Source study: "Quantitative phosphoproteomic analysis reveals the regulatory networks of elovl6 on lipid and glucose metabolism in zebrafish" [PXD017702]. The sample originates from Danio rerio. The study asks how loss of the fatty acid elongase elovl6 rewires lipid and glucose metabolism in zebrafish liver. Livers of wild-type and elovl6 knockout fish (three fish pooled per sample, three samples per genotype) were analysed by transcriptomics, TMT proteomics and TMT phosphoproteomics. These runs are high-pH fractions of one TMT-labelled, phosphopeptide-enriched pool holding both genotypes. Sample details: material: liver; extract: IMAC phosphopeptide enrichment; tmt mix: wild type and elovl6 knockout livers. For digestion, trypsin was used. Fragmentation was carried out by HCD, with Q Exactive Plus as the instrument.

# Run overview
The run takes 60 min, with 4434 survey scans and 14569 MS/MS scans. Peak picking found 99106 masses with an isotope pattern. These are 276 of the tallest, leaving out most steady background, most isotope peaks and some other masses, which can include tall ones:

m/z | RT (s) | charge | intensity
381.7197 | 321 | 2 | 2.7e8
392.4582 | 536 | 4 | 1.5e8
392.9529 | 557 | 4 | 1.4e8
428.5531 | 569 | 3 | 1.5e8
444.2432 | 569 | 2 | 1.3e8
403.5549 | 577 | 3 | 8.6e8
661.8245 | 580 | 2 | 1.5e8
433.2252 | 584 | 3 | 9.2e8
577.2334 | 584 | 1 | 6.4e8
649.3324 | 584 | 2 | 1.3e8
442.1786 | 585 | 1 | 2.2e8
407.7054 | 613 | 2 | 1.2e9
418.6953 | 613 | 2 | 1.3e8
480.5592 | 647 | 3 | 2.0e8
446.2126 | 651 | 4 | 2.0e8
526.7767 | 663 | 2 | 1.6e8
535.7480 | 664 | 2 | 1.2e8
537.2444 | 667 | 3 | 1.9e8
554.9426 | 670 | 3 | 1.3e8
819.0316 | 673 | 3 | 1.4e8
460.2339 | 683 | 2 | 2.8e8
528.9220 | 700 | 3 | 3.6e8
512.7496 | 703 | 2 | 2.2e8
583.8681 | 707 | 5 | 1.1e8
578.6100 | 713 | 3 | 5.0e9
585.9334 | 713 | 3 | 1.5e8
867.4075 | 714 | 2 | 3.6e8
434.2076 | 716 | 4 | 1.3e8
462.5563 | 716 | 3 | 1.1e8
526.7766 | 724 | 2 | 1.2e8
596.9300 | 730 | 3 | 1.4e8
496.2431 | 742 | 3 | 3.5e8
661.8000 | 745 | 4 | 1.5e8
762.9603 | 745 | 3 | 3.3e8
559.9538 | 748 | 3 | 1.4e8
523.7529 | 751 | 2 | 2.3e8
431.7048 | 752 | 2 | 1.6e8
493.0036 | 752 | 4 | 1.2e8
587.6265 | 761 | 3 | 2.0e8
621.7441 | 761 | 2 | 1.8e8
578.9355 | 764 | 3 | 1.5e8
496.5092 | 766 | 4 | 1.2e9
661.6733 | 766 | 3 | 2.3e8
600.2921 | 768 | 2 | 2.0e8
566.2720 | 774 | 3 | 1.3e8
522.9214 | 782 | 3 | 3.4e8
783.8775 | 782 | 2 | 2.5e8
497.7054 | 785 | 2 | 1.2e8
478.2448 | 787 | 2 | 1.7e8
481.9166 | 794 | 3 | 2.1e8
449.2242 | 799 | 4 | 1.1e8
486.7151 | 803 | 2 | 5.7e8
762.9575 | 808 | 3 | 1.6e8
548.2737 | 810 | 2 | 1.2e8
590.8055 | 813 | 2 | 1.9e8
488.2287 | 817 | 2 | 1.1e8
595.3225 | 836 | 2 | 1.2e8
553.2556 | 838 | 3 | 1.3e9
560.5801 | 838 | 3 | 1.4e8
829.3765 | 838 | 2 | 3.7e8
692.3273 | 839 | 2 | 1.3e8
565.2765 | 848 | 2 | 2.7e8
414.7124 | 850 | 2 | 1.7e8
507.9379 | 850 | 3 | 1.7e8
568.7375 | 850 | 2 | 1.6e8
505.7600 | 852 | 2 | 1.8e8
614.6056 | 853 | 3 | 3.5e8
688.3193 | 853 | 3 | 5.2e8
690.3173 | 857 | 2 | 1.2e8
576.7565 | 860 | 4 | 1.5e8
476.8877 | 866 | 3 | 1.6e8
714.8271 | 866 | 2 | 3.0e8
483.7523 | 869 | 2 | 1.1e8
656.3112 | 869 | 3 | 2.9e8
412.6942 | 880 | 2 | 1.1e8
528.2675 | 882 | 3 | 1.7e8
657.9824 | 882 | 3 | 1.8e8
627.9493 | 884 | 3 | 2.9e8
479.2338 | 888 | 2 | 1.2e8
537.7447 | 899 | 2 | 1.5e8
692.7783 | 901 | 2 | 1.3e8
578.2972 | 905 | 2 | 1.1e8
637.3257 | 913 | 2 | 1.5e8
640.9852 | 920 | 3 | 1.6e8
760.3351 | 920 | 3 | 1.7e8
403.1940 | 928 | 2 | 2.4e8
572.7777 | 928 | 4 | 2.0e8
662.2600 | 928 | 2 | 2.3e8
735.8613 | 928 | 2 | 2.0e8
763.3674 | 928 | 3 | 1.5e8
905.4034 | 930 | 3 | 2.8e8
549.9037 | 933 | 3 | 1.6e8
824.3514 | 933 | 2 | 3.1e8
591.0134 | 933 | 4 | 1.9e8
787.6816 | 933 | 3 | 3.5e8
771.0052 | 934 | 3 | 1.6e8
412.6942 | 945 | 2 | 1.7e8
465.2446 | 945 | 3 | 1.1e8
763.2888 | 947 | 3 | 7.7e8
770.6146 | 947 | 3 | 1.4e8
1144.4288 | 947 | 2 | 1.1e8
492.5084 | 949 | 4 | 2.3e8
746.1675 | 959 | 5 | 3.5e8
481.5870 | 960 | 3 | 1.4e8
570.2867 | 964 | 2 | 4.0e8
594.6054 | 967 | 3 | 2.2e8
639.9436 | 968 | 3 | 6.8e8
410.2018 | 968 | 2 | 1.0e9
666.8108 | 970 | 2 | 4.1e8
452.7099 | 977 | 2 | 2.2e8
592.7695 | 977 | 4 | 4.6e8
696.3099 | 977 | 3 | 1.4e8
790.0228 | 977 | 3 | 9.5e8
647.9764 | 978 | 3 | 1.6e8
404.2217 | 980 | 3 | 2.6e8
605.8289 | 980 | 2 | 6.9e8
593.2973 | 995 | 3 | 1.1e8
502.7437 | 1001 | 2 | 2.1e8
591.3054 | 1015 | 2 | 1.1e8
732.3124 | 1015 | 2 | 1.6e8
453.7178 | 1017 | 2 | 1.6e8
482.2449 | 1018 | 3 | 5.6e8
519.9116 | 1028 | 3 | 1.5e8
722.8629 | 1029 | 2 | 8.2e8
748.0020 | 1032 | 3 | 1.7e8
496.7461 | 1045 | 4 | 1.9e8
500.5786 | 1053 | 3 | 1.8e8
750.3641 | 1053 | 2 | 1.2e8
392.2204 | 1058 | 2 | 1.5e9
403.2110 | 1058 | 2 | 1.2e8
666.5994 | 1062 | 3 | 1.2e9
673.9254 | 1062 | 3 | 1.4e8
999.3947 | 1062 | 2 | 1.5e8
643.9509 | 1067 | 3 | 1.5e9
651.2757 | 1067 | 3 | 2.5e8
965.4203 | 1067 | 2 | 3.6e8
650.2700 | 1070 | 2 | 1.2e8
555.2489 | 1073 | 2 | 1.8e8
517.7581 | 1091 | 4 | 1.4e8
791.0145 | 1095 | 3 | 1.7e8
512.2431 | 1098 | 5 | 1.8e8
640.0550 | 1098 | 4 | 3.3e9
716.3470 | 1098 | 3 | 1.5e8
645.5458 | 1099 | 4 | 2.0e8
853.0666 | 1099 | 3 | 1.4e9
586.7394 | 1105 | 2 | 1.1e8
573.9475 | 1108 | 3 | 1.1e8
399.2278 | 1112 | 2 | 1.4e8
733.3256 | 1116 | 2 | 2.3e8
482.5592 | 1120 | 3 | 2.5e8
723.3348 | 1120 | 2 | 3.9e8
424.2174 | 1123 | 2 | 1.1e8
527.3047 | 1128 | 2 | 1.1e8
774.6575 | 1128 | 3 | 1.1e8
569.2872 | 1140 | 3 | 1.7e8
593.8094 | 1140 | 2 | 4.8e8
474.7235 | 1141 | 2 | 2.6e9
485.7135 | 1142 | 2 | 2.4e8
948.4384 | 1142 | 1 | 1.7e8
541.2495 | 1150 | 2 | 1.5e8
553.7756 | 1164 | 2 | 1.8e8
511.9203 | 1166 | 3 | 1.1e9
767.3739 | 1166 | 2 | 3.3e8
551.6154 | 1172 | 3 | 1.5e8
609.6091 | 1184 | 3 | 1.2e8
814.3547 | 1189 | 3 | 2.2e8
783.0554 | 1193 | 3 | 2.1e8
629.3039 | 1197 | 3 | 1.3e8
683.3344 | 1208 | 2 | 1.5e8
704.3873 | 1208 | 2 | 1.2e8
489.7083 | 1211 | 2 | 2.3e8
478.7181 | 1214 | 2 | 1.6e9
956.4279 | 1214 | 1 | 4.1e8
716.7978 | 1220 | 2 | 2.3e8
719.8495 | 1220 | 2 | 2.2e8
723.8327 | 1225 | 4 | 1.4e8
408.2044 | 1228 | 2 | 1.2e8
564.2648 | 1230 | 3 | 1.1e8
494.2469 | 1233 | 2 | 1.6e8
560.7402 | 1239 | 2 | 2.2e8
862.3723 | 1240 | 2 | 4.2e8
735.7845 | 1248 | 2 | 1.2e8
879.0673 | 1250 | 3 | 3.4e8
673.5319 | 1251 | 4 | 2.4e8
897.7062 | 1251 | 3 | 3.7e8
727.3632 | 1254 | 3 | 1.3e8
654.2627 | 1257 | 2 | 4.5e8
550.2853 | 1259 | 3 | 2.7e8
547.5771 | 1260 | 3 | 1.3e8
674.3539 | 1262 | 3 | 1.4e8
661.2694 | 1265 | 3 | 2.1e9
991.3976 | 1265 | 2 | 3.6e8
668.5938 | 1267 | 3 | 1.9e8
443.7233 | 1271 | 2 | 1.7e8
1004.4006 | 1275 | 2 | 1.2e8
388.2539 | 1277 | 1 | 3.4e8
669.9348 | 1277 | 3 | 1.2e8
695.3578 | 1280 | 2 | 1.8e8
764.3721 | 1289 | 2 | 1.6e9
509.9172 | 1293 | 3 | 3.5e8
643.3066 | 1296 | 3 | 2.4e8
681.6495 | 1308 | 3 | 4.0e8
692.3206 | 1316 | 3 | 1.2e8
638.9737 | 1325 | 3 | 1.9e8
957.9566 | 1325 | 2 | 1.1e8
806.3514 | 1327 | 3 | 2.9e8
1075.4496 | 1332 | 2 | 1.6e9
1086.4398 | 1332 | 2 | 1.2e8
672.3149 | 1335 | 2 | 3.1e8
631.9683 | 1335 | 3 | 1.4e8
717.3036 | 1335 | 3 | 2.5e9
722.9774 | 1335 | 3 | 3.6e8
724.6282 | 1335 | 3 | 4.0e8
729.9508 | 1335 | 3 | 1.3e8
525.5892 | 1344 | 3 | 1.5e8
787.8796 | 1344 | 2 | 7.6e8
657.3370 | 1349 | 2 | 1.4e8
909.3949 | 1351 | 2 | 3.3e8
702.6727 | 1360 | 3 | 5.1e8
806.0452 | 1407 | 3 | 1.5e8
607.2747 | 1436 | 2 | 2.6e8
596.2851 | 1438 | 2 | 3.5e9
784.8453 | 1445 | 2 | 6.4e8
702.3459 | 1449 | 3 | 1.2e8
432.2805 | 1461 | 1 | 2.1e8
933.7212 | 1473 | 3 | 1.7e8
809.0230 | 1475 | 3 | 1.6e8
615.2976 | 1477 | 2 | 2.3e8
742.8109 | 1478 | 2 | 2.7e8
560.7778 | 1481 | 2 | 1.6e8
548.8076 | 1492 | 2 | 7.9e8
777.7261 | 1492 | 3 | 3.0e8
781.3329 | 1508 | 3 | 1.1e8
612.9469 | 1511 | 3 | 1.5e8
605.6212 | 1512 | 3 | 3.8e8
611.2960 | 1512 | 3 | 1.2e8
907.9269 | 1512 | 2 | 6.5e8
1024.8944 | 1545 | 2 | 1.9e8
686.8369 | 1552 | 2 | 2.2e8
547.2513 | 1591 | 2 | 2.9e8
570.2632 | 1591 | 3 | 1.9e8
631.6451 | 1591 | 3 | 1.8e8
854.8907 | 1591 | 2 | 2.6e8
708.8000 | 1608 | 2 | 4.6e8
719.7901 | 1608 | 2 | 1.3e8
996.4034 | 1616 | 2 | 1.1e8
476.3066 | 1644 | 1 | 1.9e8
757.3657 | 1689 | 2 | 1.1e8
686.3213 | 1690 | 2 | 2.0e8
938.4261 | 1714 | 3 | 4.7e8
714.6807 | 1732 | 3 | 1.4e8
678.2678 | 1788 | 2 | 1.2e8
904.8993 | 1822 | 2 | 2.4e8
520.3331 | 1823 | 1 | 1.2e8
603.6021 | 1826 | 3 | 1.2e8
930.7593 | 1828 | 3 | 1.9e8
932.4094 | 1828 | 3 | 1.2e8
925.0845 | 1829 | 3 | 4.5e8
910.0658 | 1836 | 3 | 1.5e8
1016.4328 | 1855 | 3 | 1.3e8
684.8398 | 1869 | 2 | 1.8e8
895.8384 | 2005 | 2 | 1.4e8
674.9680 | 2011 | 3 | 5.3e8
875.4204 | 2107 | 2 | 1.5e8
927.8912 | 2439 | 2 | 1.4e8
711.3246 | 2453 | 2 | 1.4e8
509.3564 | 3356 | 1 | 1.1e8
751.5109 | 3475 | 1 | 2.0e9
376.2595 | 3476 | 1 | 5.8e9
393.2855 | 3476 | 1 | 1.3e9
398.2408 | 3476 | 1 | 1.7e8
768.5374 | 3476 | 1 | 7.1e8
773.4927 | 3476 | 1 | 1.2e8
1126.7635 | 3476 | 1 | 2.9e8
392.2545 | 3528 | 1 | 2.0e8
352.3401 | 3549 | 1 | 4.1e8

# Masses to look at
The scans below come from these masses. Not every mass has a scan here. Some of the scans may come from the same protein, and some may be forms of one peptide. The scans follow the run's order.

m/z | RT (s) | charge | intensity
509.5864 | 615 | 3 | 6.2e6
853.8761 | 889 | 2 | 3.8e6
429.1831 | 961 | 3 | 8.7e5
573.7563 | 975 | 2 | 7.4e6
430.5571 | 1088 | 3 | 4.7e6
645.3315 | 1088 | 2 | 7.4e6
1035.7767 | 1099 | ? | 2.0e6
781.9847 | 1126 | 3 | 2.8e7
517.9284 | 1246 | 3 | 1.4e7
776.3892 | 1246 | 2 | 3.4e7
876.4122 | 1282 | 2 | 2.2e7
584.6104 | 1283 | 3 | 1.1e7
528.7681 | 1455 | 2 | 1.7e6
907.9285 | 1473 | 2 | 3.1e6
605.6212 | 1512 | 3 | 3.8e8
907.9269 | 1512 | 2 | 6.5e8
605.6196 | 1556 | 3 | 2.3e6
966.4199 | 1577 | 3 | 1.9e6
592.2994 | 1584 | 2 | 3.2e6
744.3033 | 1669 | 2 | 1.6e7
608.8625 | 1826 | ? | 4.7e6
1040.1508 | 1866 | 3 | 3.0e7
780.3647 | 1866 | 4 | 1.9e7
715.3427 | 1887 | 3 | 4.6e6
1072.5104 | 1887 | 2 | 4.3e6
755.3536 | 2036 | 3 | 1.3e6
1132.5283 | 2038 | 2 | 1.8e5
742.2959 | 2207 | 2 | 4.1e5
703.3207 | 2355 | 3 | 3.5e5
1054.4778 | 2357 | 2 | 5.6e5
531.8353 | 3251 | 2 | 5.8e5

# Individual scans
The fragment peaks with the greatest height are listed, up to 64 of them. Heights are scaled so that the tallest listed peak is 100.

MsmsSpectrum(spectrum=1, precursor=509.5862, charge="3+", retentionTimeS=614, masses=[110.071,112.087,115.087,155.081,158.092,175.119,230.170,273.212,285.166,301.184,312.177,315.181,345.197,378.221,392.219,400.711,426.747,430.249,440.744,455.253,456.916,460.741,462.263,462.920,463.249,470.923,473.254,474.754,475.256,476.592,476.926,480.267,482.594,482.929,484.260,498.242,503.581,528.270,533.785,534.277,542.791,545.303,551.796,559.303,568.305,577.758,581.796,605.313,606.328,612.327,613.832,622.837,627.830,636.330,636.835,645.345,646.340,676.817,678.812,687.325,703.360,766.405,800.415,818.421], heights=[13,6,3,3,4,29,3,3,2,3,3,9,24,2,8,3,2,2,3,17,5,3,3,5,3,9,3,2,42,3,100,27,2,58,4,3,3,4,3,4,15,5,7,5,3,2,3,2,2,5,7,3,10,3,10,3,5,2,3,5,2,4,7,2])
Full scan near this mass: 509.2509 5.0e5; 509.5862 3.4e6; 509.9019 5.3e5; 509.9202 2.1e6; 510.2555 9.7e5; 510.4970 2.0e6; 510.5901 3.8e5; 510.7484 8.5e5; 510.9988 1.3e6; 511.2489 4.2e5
Match: (tmt)-DQRPGPS(ph)PAHR, probability 0.99
Source protein: Ras GTPase-activating protein-binding protein 1 isoform X1 (g3bp1, A0A8M2BKD5)
Fragment ions: parent-H3PO4+++ (476.926); b7-H3PO4++ (475.256); y1 (175.119); y4 (480.267); b1 (345.197); y10-H3PO4++ (542.791); imm. H (110.071); b10-H3PO4++ (627.830); b3++ (315.181); b5++ (392.219); y8-H3PO4 (800.415); imm. R-NH3 (112.087); b9-H3PO4++ (559.303); b3-NH3 (612.327); y6-H3PO4 (646.340); b5-NH3 (766.405); y1-NH3 (158.092); y2 (312.177); tag ion (230.170); b6++ (440.744); y8-H3PO4++ (400.711); parent-H2O+++ (503.581); b2 (473.254); internal-PG (155.081); internal-QR (285.166); y7-H3PO4 (703.360); b10++ (676.817)

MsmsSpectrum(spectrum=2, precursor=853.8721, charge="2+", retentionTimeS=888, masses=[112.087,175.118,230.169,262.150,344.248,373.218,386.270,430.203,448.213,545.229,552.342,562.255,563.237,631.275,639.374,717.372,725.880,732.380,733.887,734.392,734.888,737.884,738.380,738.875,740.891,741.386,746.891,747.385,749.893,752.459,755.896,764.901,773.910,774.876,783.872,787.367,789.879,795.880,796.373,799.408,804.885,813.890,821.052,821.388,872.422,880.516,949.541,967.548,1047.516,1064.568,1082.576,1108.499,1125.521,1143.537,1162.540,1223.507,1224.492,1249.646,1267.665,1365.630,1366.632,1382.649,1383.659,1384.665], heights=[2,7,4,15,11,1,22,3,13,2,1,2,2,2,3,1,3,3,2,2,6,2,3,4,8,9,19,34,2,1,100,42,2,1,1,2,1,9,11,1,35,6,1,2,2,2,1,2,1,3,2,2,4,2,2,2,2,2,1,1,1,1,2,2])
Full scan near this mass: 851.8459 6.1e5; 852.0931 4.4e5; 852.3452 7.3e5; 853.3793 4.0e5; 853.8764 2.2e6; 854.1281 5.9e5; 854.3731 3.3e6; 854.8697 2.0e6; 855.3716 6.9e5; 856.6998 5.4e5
Match: (tmt)-RPS(ph)SLQS(ph)NGESR, probability 0.45 or (tmt)-RPSS(ph)LQS(ph)NGESR, probability 0.40
Source protein: Plakophilin 1b (pkp1b, E7FBR0)
Fragment ions for the leading candidate: parent-H3PO4++ (804.885); b1 (386.270); y2 (262.150); y4 (448.213); y1 (175.118); tag ion (230.169); b4-H3PO4 (639.374); y4-H2O (430.203); y5 (562.255); imm. R-NH3 (112.087); y11-H3PO4 (1223.507); y8-H3PO4 (872.422); y5-NH3 (545.229); y6-H3PO4 (631.275); b6-H3PO4 (880.516); b3-H3PO4 (552.342); b5-H3PO4 (752.459); b7-H3PO4 (1047.516)

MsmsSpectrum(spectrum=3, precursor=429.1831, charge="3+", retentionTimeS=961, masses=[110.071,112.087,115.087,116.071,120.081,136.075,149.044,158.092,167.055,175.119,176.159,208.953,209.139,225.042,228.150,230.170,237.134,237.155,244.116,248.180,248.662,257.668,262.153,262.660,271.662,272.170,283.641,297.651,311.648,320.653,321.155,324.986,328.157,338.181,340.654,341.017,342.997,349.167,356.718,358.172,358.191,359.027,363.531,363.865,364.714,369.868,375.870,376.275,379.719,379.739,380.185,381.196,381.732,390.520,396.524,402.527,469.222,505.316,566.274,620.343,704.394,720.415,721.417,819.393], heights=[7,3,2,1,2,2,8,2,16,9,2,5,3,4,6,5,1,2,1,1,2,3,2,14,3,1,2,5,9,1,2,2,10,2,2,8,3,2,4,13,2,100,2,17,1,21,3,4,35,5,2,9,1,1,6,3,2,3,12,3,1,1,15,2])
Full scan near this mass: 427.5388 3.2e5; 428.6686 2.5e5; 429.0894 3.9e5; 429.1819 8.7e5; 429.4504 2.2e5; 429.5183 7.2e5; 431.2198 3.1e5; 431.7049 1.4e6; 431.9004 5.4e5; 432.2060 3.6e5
Match: (tmt)-S(ph)RS(ph)PMYR, probability 0.85
Source protein: E3 ubiquitin-protein ligase RBBP6 isoform 1 (rbbp6, E7EXE9)
Fragment ions: y4 (566.274); b3-H3PO4++ (311.648); y1 (175.119); parent-H3PO4+++ (396.524); b2-H3PO4++ (228.150); tag ion (230.170); imm. R-NH3 (112.087); y1-NH3 (158.092); y2-NH3 (321.155); imm. Y (136.075); y2 (338.181); y3 (469.222); y4++ (283.641)

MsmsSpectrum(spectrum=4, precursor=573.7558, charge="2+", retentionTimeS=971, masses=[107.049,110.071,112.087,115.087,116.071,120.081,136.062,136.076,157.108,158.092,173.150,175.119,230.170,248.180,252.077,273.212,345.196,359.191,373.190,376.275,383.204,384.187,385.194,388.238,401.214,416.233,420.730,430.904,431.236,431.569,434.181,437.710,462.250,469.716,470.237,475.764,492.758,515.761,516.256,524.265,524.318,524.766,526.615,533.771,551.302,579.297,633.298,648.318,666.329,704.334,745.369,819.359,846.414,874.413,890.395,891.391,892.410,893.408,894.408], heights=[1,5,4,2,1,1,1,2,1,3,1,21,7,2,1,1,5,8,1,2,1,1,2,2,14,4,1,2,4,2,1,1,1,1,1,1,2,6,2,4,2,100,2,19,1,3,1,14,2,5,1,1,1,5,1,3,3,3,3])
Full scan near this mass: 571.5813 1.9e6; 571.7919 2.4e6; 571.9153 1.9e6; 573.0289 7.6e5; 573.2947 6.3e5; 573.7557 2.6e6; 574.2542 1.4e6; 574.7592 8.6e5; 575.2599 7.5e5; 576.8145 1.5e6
Match: (tmt)-DAYS(ph)PER, probability 0.99
Source protein: E3 ubiquitin-protein ligase RBBP6 isoform 1 (rbbp6, E7EXE9)
Fragment ions: parent-H3PO4++ (524.766); y1 (175.119); b4-H3PO4 (648.318); y3 (401.214); tag ion (230.170); b1 (345.196); y6-H3PO4 (704.334); b6-H3PO4 (874.413); imm. R-NH3 (112.087); b2 (416.233); b3 (579.297); y1-NH3 (158.092); a2 (388.238); imm. Y (136.076); a3 (551.302); b5-H3PO4 (745.369); y3-NH3 (384.187); y3-H2O (383.204); y1-H2O (157.108); y4-H3PO4 (470.237); y5-H3PO4 (633.298)

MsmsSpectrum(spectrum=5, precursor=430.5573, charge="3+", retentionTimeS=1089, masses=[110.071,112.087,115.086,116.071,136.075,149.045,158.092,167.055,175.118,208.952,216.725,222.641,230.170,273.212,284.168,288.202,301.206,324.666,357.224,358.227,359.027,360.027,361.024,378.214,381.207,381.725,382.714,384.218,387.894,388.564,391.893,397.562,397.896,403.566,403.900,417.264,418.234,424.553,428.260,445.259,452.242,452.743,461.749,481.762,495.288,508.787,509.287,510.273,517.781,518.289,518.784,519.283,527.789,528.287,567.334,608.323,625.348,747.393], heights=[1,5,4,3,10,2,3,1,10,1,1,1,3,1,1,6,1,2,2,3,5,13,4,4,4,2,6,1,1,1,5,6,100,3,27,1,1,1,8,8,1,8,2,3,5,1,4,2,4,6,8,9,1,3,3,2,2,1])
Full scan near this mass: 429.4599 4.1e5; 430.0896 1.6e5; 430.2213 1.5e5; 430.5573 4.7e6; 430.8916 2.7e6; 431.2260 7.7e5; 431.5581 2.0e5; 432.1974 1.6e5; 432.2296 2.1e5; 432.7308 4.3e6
Match: (tmt)-AGSYRAS(ph)LR, probability 0.99
Source protein: Bile salt export pump (abcb11b, A0A8M1RNN7)
Fragment ions: parent-H3PO4+++ (397.896); y1 (175.118); imm. Y (136.075); b3 (445.259); b7-H3PO4++ (452.743); y4-H3PO4 (428.260); b5++ (382.714); y2 (288.202); imm. R-NH3 (112.087); b8-H3PO4++ (509.287); tag ion (230.170); y1-NH3 (158.092); b2 (358.227); y3-H3PO4 (357.224); b4 (608.323); b6++ (418.234); a3 (417.264); b1 (301.206); b5-NH3 (747.393); a1 (273.212); parent-H2O+++ (424.553)

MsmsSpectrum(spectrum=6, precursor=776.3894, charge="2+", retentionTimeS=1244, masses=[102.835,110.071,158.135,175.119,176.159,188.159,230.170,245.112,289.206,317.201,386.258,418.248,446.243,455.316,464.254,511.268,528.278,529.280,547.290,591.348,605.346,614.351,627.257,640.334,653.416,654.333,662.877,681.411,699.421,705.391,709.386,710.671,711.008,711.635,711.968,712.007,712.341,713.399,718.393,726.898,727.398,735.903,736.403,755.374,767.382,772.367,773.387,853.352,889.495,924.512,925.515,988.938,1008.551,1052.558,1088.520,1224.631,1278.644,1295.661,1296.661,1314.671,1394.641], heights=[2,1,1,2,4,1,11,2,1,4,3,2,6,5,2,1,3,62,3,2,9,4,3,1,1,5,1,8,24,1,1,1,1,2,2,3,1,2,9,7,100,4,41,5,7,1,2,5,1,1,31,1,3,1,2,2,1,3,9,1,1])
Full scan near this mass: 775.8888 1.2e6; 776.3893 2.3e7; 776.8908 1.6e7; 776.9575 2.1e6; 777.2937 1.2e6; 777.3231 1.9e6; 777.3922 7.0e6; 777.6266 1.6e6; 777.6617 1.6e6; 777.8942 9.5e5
Match: (tmt)-SET(ph)PEPK(tmt)PE, probability 0.99
Source protein: Myosin-9 isoform X1 (myh9b, A0AC58J082)
Fragment ions: parent-H3PO4++ (727.398); b3-H3PO4 (529.280); y6 (925.515); y4 (699.421); tag ion (230.170); b7-H3PO4++ (605.346); y4-H2O (681.411); parent-H2O++ (767.382); b2 (446.243); b5 (853.352); b5-H3PO4 (755.374); internal-PK(tmt) (455.316); b7++ (654.333); b1 (317.201); b3 (627.257); y7-H3PO4 (1008.551); a2 (418.248); y2 (245.112); y7-H2O (1088.520); a1 (289.206)

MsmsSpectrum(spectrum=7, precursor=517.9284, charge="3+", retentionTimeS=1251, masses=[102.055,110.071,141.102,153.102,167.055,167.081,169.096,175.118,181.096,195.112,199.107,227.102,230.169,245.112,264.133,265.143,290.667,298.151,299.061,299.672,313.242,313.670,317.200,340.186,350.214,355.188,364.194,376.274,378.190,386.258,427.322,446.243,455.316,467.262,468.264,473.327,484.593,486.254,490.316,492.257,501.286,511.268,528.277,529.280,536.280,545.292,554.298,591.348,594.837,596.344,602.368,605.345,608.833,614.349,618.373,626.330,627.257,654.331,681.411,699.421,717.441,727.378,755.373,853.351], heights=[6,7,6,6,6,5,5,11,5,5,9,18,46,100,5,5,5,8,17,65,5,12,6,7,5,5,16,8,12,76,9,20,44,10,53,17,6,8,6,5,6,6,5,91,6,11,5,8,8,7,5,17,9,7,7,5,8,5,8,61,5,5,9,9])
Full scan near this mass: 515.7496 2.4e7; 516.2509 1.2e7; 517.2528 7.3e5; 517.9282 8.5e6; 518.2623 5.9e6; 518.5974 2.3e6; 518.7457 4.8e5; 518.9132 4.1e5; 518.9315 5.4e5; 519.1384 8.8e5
The same neutral mass as scan 6, at another charge and at about the same time. Shared peaks include scan 6's b1, b2, b3, b5, b7++, y2 and y4.
Match: (tmt)-SET(ph)PEPK(tmt)PE, probability 0.99
Source protein: Myosin-9 isoform X1 (myh9b, A0AC58J082)
Fragment ions: y2 (245.112); b3-H3PO4 (529.280); y4 (699.421); tag ion (230.169); b2 (446.243); y2-H2O (227.102); b7-H3PO4++ (605.345); b5-H3PO4 (755.373); b5 (853.351); b3 (627.257); y4-H2O (681.411); b1 (317.200); imm. E (102.055); y4++ (350.214); y3 (602.368); b7++ (654.331); b4-H3PO4 (626.330)

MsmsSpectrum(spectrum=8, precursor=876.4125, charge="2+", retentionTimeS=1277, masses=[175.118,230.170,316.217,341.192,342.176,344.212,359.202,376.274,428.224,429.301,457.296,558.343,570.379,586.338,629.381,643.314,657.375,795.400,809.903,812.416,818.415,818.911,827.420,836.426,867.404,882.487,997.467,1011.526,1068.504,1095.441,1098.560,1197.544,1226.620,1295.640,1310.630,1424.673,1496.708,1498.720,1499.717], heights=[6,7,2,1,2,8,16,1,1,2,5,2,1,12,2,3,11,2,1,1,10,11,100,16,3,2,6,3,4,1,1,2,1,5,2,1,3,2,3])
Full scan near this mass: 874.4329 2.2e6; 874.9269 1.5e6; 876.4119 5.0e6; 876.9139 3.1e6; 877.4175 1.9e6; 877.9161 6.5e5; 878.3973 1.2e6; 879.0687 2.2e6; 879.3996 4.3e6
Match: (tmt)-NLEAPQESQS(ph)PSR, probability 0.99
Source protein: E3 ubiquitin-protein ligase RBBP6 isoform 1 (rbbp6, E7EXE9)
Fragment ions: parent-H3PO4++ (827.420); y3 (359.202); b3 (586.338); b4 (657.375); b1 (344.212); tag ion (230.170); y9-H3PO4 (997.467); y1 (175.118); b10-H3PO4 (1295.640); b2 (457.296); y10-H3PO4 (1068.504); b7 (1011.526); y6-H3PO4 (643.314); parent-H2O++ (867.404); a2 (429.301); y11-H3PO4 (1197.544); y12-H3PO4 (1310.630); b6 (882.487); a3 (558.343); y3-NH3 (342.176); a4 (629.381); a1 (316.217); b8 (1098.560); y9 (1095.441); y4-H3PO4 (428.224); b9 (1226.620); y3-H2O (341.192)

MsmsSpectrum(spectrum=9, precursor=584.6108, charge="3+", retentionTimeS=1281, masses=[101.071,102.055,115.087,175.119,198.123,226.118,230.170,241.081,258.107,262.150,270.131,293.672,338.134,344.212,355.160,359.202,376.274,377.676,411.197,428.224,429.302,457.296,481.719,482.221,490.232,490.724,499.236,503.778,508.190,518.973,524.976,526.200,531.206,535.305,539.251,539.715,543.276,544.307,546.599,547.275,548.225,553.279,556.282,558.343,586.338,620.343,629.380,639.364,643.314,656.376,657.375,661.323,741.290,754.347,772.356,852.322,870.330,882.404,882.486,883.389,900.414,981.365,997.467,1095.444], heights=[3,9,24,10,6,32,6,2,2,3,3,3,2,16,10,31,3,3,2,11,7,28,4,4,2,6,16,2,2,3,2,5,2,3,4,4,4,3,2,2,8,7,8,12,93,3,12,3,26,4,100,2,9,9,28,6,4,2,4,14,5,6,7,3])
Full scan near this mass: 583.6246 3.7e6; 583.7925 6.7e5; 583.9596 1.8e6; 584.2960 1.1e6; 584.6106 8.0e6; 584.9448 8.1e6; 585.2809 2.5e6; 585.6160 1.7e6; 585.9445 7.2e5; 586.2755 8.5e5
Same neutral mass as scan 8, in a different charge state and at about the same time. Shared peaks include that scan's b1, b2, b3, b4, b6, y1, y3 and y9.
Match: (tmt)-NLEAPQESQS(ph)PSR, probability 0.99
Source protein: E3 ubiquitin-protein ligase RBBP6 isoform 1 (rbbp6, E7EXE9)
Fragment ions: b4 (657.375); b3 (586.338); internal-PQ (226.118); y3 (359.202); y7-H3PO4 (772.356); b2 (457.296); y6-H3PO4 (643.314); b1 (344.212); y9-H3PO4++ (499.236); a3 (558.343); a4 (629.380); y4-H3PO4 (428.224); y1 (175.119); internal-PQE (355.160); imm. E (102.055); y6 (741.290); y9++ (548.225); y5-H3PO4 (556.282); a2 (429.302); y9-H3PO4 (997.467); tag ion (230.170); internal-PQ-CO (198.123); y7-H2O (852.322); y8-NH3 (981.365); y8-H3PO4 (900.414); y4 (526.200); y7 (870.330); b6 (882.486); y9-NH3++ (539.715); imm. Q (101.071); y2 (262.150); y9 (1095.444); b4-H2O (639.364); internal-QE (258.107); y4-H2O (508.190)

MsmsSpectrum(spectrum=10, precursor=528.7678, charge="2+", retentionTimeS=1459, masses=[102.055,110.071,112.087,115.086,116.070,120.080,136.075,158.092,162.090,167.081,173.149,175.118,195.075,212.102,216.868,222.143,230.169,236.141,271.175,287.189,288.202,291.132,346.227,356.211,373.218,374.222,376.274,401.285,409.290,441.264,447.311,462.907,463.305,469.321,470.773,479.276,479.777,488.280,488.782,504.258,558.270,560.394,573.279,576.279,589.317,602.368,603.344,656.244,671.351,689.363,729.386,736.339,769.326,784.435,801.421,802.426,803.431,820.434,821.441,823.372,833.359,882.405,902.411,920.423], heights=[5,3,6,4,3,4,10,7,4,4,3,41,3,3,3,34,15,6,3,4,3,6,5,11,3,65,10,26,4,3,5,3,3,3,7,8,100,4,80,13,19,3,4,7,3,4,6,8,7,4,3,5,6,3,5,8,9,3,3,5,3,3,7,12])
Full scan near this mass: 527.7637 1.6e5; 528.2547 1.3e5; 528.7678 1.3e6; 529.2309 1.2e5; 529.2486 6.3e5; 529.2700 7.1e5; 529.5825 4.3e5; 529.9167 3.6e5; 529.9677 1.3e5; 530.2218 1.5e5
Match: (tmt)-GS(ph)SDLLR, probability 0.65
Source protein: Autophagy-related protein 2 homolog A (atg2a, A0A0R4IKT5), if the peptide is right
Fragment ions: parent-H3PO4++ (479.777); y1 (175.118); y3 (401.285); b4-H3PO4 (558.270); tag ion (230.169); b2-H3PO4 (356.211); b4 (656.244); y1-NH3 (158.092); b5-H3PO4 (671.351); b5 (769.326); imm. R-NH3 (112.087); y5 (603.344); b1 (287.189); b6-H3PO4 (784.435); b6 (882.405); y2-NH3 (271.175); y2 (288.202)

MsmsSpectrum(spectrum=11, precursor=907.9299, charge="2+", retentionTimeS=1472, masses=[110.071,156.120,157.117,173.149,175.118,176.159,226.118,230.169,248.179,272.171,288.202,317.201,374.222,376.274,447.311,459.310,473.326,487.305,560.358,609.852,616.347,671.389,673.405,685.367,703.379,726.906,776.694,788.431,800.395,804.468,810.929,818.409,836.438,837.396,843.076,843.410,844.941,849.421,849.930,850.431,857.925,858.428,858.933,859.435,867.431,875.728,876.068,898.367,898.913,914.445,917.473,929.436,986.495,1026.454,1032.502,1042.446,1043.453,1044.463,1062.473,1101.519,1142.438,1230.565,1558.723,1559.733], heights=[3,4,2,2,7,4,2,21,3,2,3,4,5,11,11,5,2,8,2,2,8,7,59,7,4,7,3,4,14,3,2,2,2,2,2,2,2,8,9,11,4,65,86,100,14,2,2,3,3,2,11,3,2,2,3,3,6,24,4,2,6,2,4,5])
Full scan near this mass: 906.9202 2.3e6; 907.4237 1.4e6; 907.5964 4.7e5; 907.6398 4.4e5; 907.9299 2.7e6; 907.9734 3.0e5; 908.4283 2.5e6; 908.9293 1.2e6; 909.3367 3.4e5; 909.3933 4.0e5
Match: (tmt)-SGIES(ph)DEDPEAK(tmt), probability 0.99
Source protein: Myosin-9 isoform X1 (myh9b, A0AC58J082)
Fragment ions: parent-H3PO4++ iso1 (859.435); parent-H3PO4++ (858.933); y4 (673.405); b8-H3PO4 (1044.463); tag ion (230.169); b6-H3PO4 (800.395); y2 (447.311); y1 (376.274); y6 (917.473); b3 (487.305); b4 (616.347); b5-H3PO4 (685.367); b8 (1142.438); b2 (374.222); a3 (459.310); b1 (317.201); y5 (788.431); parent-H2O++ (898.913); b6 (898.367); y7 (1032.502); b7-H3PO4 (929.436); y8-H3PO4 (1101.519); y9-H3PO4 (1230.565)

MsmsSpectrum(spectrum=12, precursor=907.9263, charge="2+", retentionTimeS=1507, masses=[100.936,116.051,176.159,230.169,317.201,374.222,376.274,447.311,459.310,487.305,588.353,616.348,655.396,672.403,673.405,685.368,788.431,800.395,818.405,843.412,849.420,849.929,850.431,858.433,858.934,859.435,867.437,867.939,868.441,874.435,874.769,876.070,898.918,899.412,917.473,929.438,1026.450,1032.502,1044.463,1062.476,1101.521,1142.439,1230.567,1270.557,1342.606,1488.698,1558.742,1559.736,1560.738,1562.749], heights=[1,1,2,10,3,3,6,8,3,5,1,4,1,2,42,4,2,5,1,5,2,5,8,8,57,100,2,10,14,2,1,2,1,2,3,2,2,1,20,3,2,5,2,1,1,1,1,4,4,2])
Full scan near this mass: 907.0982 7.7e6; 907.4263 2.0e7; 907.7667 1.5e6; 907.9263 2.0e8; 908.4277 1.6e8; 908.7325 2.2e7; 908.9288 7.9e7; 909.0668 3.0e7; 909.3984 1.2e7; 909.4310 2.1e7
The same precursor as scan 11. The peaks in common include scan 11's b4, b8, y1, y2, y4, y5, y6 and y7.
Match: (tmt)-SGIES(ph)DEDPEAK(tmt), probability 0.99
Source protein: Myosin-9 isoform X1 (myh9b, A0AC58J082)
Fragment ions: parent-H3PO4++ iso1 (859.435); parent-H3PO4++ (858.934); y4 (673.405); b8-H3PO4 (1044.463); tag ion (230.169); y2 (447.311); y1 (376.274); b8 (1142.439); b6-H3PO4 (800.395); b3 (487.305); b4 (616.348); b5-H3PO4 (685.368); y6 (917.473); b2 (374.222); b1 (317.201); a3 (459.310); parent-NH3++ (899.412); y5 (788.431); y8-H3PO4 (1101.521); b7-H3PO4 (929.438); y9-H3PO4 (1230.567); parent-H2O++ (898.918); b10-H3PO4 (1270.557); y7 (1032.502); y4-H2O (655.396); a4 (588.353)

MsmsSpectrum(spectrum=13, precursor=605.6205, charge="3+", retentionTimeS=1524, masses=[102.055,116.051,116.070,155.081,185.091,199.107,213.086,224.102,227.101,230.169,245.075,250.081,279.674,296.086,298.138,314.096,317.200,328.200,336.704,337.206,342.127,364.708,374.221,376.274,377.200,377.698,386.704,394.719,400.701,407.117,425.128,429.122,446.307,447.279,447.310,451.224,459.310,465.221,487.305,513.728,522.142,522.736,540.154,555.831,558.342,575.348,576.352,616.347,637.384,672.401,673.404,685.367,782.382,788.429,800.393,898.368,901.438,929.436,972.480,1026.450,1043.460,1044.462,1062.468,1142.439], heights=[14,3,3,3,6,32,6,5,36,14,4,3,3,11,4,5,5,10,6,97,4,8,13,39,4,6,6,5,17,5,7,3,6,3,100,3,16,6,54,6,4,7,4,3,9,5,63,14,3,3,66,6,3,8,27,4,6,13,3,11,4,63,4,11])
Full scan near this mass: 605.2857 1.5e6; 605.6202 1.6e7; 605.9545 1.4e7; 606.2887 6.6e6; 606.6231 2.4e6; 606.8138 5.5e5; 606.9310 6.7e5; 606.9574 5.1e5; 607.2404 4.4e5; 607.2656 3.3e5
The same neutral mass as scan 12, at another charge and at about the same time. The peaks in common include that scan's b2, b3, b4, b8, y1, y2, y4 and y5.
Match: (tmt)-SGIES(ph)DEDPEAK(tmt), probability 0.99
Source protein: Myosin-9 isoform X1 (myh9b, A0AC58J082)
Fragment ions: y2 (447.310); y4++ (337.206); y4 (673.404); b8-H3PO4 (1044.462); y3 (576.352); b3 (487.305); y1 (376.274); internal-PE (227.101); internal-PE-CO (199.107); b6-H3PO4 (800.393); a3 (459.310); b4 (616.347); imm. E (102.055); tag ion (230.169); b2 (374.221); b7-H3PO4 (929.436); b8 (1142.439); y4-H2O++ (328.200); y3-H2O (558.342); y5 (788.429); b5-H3PO4 (685.367); internal-DP-CO (185.091); internal-DP (213.086); b1 (317.200); y5++ (394.719); internal-EDP (342.127); internal-PEA (298.138); b6 (898.368); internal-DE (245.075); y3-H2O++ (279.674)

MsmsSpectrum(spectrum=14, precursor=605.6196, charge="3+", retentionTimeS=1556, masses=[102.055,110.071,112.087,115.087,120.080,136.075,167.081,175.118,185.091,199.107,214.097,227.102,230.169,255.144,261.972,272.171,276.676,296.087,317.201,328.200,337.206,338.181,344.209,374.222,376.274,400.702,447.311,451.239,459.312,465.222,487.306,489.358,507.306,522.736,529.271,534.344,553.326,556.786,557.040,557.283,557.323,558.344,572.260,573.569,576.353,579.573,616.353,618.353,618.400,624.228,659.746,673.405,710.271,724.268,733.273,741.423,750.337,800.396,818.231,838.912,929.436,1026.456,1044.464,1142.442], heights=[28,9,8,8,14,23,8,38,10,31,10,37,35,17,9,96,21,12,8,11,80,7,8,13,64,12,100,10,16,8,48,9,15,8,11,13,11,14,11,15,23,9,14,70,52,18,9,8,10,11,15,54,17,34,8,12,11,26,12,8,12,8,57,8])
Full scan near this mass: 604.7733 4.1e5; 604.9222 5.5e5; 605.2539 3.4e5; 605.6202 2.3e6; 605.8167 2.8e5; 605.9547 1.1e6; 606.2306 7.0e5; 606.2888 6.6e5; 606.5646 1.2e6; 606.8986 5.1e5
The same neutral mass as scan 12, at another charge. Recurring here: scan 12's b1, b2, b3, b4, b8, y1, y2 and y4.
Match: (tmt)-SGIES(ph)DEDPEAK(tmt), probability 0.99
Source protein: Myosin-9 isoform X1 (myh9b, A0AC58J082)
Fragment ions: y2 (447.311); y4++ (337.206); y1 (376.274); b8-H3PO4 (1044.464); y4 (673.405); y3 (576.353); b3 (487.306); internal-PE (227.102); tag ion (230.169); internal-PE-CO (199.107); imm. E (102.055); b6-H3PO4 (800.396); a3 (459.312); b2 (374.222); b7-H3PO4 (929.436); y4-H2O++ (328.200); b4 (616.353); y3-H2O (558.344); b8 (1142.442); b1 (317.201)

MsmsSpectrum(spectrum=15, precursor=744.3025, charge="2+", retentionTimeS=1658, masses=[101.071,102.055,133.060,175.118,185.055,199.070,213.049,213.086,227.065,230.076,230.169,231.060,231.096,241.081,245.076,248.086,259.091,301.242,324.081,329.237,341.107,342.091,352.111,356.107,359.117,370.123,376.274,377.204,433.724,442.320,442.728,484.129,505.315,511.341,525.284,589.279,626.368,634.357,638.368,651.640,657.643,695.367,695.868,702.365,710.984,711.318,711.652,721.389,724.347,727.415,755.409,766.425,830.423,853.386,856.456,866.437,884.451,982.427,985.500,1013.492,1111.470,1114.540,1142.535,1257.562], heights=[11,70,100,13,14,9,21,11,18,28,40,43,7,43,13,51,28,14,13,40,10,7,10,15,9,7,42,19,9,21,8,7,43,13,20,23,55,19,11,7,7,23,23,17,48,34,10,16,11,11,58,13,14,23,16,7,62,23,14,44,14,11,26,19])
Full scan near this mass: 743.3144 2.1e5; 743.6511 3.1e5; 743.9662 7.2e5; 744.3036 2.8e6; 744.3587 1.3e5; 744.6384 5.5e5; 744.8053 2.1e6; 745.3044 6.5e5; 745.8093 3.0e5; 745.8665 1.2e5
Match: (tmt)-VLS(ph)DEEEEDN, probability 0.99
Source protein: Protein timeless homolog (timeless, E7FGL0)
Fragment ions: y1 (133.060); imm. E (102.055); b6-H3PO4 (884.451); b5-H3PO4 (755.409); b4-H3PO4 (626.368); y2 (248.086); b7-H3PO4 (1013.492); internal-EE-H2O (241.081); y2-NH3 (231.060); tag ion (230.169); b1 (329.237); internal-EE (259.091); y2-H2O (230.076); b8-H3PO4 (1142.535); b5 (853.386); b6 (982.427); b2 (442.320); b9-H3PO4 (1257.562); internal-DE-H2O (227.065); b7 (1111.470); a1 (301.242); internal-DE (245.076); b3-H3PO4 (511.341); b4 (724.347); y3-H2O (359.117); internal-EE-CO (231.096)

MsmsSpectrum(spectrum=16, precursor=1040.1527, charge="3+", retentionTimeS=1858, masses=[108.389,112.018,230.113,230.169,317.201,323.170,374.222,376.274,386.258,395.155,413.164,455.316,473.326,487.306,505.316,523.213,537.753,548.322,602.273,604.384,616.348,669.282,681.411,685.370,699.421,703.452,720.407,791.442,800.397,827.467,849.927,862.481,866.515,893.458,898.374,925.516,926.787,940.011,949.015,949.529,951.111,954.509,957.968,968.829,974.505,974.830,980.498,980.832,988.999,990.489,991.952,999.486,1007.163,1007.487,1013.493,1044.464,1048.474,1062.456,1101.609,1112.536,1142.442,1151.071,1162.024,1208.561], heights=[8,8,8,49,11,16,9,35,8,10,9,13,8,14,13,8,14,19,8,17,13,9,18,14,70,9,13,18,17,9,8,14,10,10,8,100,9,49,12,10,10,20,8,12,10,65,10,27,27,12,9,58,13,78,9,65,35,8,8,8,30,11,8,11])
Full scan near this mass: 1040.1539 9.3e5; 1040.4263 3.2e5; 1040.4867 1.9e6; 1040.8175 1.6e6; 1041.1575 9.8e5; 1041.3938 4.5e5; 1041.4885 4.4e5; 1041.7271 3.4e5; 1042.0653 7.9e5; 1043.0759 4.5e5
Against scan 11, this peptide measures about 1303.59 Da heavier. The peaks in common include scan 11's b1, b2, b3, b4, b6 and b8.
Match: (tmt)-SGIES(ph)DEDPEAK(tmt)SET(ph)PEPK(tmt)PE, probability 0.85 or (tmt)-SGIES(ph)DEDPEAK(tmt)S(ph)ETPEPK(tmt)PE, probability 0.10
Source protein: Myosin-9 isoform X1 (myh9b, A0AC58J082)
Fragment ions for the leading candidate: y6 (925.516); parent-H3PO4+++ (1007.487); y4 (699.421); b8-H3PO4 (1044.464); y13-H3PO4++ (940.011); tag ion (230.169); b15-H3PO4++ (1048.474); b8 (1142.442); y13++ (988.999); y10-H3PO4++ (791.442); y4-H2O (681.411); b6-H3PO4 (800.397); b3 (487.306); b5-H3PO4 (685.370); b4 (616.348); internal-PK(tmt) (455.316); b1 (317.201); internal-DPEA (413.164); b2 (374.222); b6 (898.374); b12-H3PO4++ (849.927); b14-H3PO4++ (957.968)

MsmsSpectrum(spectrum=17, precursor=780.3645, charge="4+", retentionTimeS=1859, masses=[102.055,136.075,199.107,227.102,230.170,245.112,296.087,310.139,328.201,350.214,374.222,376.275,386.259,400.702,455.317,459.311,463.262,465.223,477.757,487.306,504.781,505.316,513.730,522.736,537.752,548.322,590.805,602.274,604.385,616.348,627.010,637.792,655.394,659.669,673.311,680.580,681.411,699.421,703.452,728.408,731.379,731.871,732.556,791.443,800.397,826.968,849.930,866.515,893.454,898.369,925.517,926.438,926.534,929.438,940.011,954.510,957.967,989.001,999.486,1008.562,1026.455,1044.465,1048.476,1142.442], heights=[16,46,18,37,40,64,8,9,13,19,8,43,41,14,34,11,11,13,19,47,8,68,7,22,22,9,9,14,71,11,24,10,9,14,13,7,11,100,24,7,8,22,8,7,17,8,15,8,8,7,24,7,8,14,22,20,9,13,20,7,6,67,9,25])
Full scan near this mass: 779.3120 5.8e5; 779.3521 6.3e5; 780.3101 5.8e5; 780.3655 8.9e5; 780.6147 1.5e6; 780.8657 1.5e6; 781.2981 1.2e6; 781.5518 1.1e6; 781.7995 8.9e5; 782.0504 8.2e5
The same neutral mass as scan 16, in a different charge state and at about the same time. Recurring here: that scan's b2, b3, b4, b6, b8, y4, y6 and y13++.
Match: (tmt)-SGIES(ph)DEDPEAK(tmt)SET(ph)PEPK(tmt)PE, probability 0.98
Source protein: Myosin-9 isoform X1 (myh9b, A0AC58J082)
Fragment ions: y4 (699.421); b8-H3PO4 (1044.465); y2 (245.112); b3 (487.306); tag ion (230.170); y2-H2O (227.102); internal-PK(tmt) (455.317); b8 (1142.442); y6 (925.517); y13-H3PO4++ (940.011); y4++ (350.214); b6-H3PO4 (800.397); imm. E (102.055); b12-H3PO4++ (849.930); b7-H3PO4 (929.438); y13+++ (659.669); y13++ (989.001); y4-H2O (681.411); y6++ (463.262); b4 (616.348); a3 (459.311); b14-H3PO4++ (957.967); internal-PEAK(tmt) (655.394); b15-H3PO4++ (1048.476); y11-H3PO4++ (826.968); b2 (374.222); b13-H3PO4++ (893.454); y7-H3PO4++ (504.781); b6 (898.369); y10-H3PO4++ (791.443); y7-H3PO4 (1008.562)

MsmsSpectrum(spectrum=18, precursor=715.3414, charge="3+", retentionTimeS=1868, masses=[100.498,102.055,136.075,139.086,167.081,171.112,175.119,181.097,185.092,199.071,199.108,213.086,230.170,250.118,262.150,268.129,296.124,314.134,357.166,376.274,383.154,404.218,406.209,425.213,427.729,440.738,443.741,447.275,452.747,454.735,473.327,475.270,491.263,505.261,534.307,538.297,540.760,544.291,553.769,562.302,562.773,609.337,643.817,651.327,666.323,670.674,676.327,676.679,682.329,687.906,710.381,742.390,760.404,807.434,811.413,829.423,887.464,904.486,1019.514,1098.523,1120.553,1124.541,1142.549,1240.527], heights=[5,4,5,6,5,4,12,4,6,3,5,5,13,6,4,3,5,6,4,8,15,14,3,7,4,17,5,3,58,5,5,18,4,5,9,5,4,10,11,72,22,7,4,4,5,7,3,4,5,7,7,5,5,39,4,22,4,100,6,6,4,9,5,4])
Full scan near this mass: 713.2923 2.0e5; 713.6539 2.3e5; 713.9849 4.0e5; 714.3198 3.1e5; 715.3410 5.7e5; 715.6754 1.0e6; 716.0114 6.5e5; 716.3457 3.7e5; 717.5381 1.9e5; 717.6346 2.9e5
Match: (tmt)-SSASPTS(ph)PTDPPTALYSR, probability 0.98
Source protein: mRNA-decapping enzyme 1A isoform X1 (dcp1a, A0AC58G6G4)
Fragment ions: y8 (904.486); b4 (562.302); y8++ (452.747); y7 (807.434); b7-H3PO4 (829.423); b3 (475.270); y7++ (404.218); tag ion (230.170); y1 (175.119); b4-H2O (544.291); a4 (534.307); y3 (425.213); y6 (710.381); y5 (609.337); internal-SP (185.092); internal-PTD (314.134); y9 (1019.514); b10-H3PO4 (1142.549); b6 (760.404); internal-SP-H2O (167.081); b6-H2O (742.390); y8-H2O++ (443.741); y4 (538.297); internal-PTD-H2O (296.124); internal-DP (213.086); imm. Y (136.075); internal-PT (199.108); y8-NH3 (887.464); internal-PT-CO (171.112); internal-PT-H2O (181.097); y10 (1120.553); y2 (262.150); b10 (1240.527); y12-H3PO4++ (643.817); a3 (447.275)

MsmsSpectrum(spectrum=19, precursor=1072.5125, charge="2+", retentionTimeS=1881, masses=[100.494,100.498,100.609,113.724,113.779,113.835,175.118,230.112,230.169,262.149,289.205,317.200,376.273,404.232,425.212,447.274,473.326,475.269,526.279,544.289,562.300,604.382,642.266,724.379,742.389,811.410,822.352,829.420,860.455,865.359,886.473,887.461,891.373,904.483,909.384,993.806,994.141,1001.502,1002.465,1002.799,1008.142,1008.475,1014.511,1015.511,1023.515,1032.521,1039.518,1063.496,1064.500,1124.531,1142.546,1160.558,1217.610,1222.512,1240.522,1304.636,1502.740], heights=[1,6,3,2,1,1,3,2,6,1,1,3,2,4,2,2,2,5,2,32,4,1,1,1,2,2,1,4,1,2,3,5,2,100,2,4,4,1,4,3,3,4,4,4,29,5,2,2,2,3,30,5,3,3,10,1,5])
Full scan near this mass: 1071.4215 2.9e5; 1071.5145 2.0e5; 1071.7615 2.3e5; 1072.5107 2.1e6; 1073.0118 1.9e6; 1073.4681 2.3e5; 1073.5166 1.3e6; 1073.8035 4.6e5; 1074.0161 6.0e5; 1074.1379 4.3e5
The same neutral mass as scan 18, in a different charge state and at about the same time. A modification may sit on another residue here, which would move the fragments between the two sites. The peaks in common include scan 18's b3, b10, y1, y2, y3 and y8.
Match: (tmt)-SSAS(ph)PTSPTDPPTALYSR, probability 0.99
Source protein: mRNA-decapping enzyme 1A isoform X1 (dcp1a, A0AC58G6G4)
Fragment ions: y8 (904.483); b4-H3PO4 (544.289); b10-H3PO4 (1142.546); parent-H3PO4++ (1023.515); b10 (1240.522); tag ion (230.169); b3 (475.269); y14 (1502.740); y8-NH3 (887.461); b2 (404.232); b7-H3PO4 (829.420); y11 (1217.610); b1 (317.200); y8-H2O (886.473); y1 (175.118); b10-H2O (1222.512); b7-H2O (909.384); parent-H2O++ (1063.496); b6-H3PO4 (742.389); y3 (425.212); a3 (447.274); y2 (262.149); b4 (642.266); b6-H2O (822.352); y9-H2O (1001.502); a1 (289.205); y12 (1304.636)

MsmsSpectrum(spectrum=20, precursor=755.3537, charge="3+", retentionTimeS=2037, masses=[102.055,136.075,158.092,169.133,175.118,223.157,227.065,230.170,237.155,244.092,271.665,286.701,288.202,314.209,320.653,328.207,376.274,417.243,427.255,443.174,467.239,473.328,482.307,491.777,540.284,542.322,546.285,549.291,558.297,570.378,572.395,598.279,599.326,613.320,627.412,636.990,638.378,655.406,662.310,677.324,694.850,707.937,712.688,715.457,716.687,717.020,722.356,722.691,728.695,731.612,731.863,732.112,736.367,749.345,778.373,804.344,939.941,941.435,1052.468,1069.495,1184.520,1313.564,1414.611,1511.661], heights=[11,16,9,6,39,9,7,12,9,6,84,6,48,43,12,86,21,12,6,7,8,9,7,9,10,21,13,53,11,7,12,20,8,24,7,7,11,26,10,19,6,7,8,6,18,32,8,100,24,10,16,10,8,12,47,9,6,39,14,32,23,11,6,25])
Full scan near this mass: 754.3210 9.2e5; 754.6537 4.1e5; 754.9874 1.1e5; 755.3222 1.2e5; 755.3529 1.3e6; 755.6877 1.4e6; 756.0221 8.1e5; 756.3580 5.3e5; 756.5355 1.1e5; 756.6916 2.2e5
Match: (tmt)-RSS(ph)LPTEDQYTMEELR, probability 0.95 or (tmt)-RS(ph)SLPTEDQYTMEELR, probability 0.05
Source protein: Kinesin-like protein kif7 (kif7, Q58G59)
Fragment ions for the leading candidate: parent-H3PO4+++ (722.691); b4-H3PO4++ (328.207); b3-H3PO4++ (271.665); b8-H3PO4++ (549.291); y2 (288.202); y6 (778.373); y1 (175.118); y7 (941.435); y8 (1069.495); b4-H3PO4 (655.406); y12 (1511.661); b9-H3PO4++ (613.320); y9 (1184.520); b3-H3PO4 (542.322); b8++ (598.279); y5 (677.324); imm. Y (136.075); y8-NH3 (1052.468); y4 (546.285); parent-H2O+++ (749.345); b3++ (320.653); tag ion (230.170); y3 (417.243); y10 (1313.564); imm. E (102.055); b9++ (662.310); b2++ (237.155); y1-NH3 (158.092); b7-H3PO4++ (491.777); b6-H2O++ (467.239); internal-PTED (443.174); b6-H3PO4++ (427.255); internal-DQ (244.092); b10-H3PO4++ (694.850); b14-H3PO4++ (939.941); y11 (1414.611)

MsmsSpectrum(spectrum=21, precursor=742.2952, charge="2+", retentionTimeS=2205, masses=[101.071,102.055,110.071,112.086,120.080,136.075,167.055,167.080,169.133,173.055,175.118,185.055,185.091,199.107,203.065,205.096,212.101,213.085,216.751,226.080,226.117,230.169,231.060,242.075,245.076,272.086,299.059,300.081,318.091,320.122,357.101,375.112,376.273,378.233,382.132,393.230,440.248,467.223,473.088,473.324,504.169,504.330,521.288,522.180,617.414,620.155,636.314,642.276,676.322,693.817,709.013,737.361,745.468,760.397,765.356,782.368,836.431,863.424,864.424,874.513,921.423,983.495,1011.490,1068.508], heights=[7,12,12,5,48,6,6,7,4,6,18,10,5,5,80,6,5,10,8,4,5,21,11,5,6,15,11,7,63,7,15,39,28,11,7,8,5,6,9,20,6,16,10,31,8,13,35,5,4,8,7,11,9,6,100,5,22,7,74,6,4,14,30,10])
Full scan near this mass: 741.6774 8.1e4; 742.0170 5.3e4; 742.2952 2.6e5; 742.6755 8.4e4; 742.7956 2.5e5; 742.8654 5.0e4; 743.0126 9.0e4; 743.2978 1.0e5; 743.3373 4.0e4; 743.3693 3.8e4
Match: (tmt)-YQDEVFGDS(ph)D, probability 0.99
Source protein: Ras GTPase-activating protein-binding protein 1 isoform X1 (g3bp1, A0A8M2BKD5)
Fragment ions: b4 (765.356); y2-H3PO4 (203.065); b5 (864.424); y3-H3PO4 (318.091); imm. F (120.080); y4-H3PO4 (375.112); b3 (636.314); y5-H3PO4 (522.180); b6 (1011.490); a5 (836.431); tag ion (230.169); a6 (983.495); y5 (620.155); imm. E (102.055); a4 (737.361); b7 (1068.508); b2 (521.288); y4 (473.088); b1 (393.230); internal-FGD (320.122); imm. Q (101.071); imm. Y (136.075); internal-GD (173.055); internal-DE (245.076); internal-FG (205.096)

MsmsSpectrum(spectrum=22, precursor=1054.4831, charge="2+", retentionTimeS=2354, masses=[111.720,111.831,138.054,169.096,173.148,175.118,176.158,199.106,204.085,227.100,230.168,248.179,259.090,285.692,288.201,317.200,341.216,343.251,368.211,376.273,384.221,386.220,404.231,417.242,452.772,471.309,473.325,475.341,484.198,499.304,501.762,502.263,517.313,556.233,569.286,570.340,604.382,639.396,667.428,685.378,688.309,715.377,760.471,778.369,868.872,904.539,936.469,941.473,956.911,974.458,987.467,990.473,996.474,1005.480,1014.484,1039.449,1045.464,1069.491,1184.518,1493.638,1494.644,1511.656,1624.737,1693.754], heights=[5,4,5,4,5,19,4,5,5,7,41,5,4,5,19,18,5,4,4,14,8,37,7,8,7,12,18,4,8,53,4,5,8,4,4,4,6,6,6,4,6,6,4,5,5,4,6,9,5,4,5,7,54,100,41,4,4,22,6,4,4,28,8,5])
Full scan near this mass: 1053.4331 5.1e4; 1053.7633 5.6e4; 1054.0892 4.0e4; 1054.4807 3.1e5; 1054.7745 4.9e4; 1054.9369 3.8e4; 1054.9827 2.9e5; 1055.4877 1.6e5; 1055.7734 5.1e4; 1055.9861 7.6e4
Compared with scan 20, this peptide measures about 156.09 Da lighter. Shared peaks include scan 20's y1, y2, y3, y6, y8, y9 and y12.
Match: (tmt)-SS(ph)LPTEDQYTMEELR, probability 0.90
Source protein: Kinesin-like protein kif7 (kif7, Q58G59)
Fragment ions: parent-H3PO4++ (1005.480); b3-H3PO4 (499.304); tag ion (230.168); b2-H3PO4 (386.220); y12 (1511.656); y8 (1069.491); y1 (175.118); y2 (288.201); b1 (317.200); b7-H3PO4 (941.473); y13 (1624.737); y3 (417.242); b2 (484.198); y9 (1184.518); internal-PT (199.106); y14-H3PO4 (1693.754); y6 (778.369); b7 (1039.449); y12-H2O iso1 (1494.644); parent-H2O++ (1045.464); a3 (569.286); internal-EE (259.090); y12-H2O (1493.638)

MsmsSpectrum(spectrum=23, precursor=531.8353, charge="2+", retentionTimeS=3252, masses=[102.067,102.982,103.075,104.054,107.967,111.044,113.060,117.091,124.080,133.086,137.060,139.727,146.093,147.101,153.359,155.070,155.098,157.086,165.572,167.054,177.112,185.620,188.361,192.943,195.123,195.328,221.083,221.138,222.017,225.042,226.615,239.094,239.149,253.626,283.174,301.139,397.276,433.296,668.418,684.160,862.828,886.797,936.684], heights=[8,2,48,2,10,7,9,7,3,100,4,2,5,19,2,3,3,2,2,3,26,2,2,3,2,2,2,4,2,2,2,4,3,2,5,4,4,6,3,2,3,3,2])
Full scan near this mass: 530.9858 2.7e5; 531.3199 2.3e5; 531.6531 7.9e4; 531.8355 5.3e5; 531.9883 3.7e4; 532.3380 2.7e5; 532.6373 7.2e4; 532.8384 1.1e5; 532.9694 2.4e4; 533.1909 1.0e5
Match: none found

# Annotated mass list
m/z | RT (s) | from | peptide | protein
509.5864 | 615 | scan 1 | (tmt)-DQRPGPS(ph)PAHR | g3bp1
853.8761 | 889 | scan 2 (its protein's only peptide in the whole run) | (tmt)-RPS(ph)SLQS(ph)NGESR (site uncertain) | pkp1b (rests on one peptide)
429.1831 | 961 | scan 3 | (tmt)-S(ph)RS(ph)PMYR | rbbp6
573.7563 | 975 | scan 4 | (tmt)-DAYS(ph)PER | rbbp6
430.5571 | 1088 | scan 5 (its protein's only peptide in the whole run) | (tmt)-AGSYRAS(ph)LR | abcb11b (rests on one peptide)
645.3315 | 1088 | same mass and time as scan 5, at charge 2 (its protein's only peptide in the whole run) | (tmt)-AGSYRAS(ph)LR | abcb11b (rests on one peptide)
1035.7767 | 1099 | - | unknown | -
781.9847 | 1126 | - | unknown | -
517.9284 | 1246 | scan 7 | (tmt)-SET(ph)PEPK(tmt)PE | myh9b
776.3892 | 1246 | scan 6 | (tmt)-SET(ph)PEPK(tmt)PE | myh9b
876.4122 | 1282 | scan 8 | (tmt)-NLEAPQESQS(ph)PSR | rbbp6
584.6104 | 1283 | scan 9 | (tmt)-NLEAPQESQS(ph)PSR | rbbp6
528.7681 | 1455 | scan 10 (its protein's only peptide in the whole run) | (tmt)-GS(ph)SDLLR (uncertain) | atg2a, if the peptide is right (rests on one peptide)
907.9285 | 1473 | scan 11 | (tmt)-SGIES(ph)DEDPEAK(tmt) | myh9b
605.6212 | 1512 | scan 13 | (tmt)-SGIES(ph)DEDPEAK(tmt) | myh9b
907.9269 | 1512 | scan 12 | (tmt)-SGIES(ph)DEDPEAK(tmt) | myh9b
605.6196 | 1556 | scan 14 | (tmt)-SGIES(ph)DEDPEAK(tmt) | myh9b
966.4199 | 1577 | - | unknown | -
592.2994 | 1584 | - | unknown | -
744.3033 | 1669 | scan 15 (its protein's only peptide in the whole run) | (tmt)-VLS(ph)DEEEEDN | timeless (rests on one peptide)
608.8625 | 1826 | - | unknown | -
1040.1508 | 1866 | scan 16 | (tmt)-SGIES(ph)DEDPEAK(tmt)SET(ph)PEPK(tmt)PE (site uncertain) | myh9b
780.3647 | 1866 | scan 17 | (tmt)-SGIES(ph)DEDPEAK(tmt)SET(ph)PEPK(tmt)PE | myh9b
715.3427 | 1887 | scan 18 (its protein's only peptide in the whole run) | (tmt)-SSASPTS(ph)PTDPPTALYSR | dcp1a (rests on one peptide)
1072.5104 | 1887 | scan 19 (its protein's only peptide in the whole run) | (tmt)-SSAS(ph)PTSPTDPPTALYSR | dcp1a (rests on one peptide)
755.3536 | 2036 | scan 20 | (tmt)-RSS(ph)LPTEDQYTMEELR (site uncertain) | kif7
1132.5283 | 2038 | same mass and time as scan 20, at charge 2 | (tmt)-RSS(ph)LPTEDQYTMEELR (site uncertain) | kif7
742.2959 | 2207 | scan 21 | (tmt)-YQDEVFGDS(ph)D | g3bp1
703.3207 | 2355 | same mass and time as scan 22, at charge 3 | (tmt)-SS(ph)LPTEDQYTMEELR | kif7
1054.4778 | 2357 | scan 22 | (tmt)-SS(ph)LPTEDQYTMEELR | kif7
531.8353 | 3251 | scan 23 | unknown | -

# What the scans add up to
- Scans 1 and 21: 2 peptides of Ras GTPase-activating protein-binding protein 1 isoform X1 (g3bp1, A0A8M2BKD5). These scans cover residues 133-142 and 306-316 of its 485 residues.
- Scans 3, 4, 8 and 9: 3 peptides of E3 ubiquitin-protein ligase RBBP6 isoform 1 (rbbp6, E7EXE9). These scans cover residues 767-773, 859-865 and 1538-1550 of its 1766 residues.
- Scans 6, 7, 11, 12, 13, 14, 16 and 17: 3 peptides of Myosin-9 isoform X1 (myh9b, A0AC58J082). These scans cover residues 1940-1960 of its 1960 residues.
- Scans 20 and 22: 2 peptides of Kinesin-like protein kif7 (kif7, Q58G59). These scans cover residues 1287-1302 of its 1363 residues.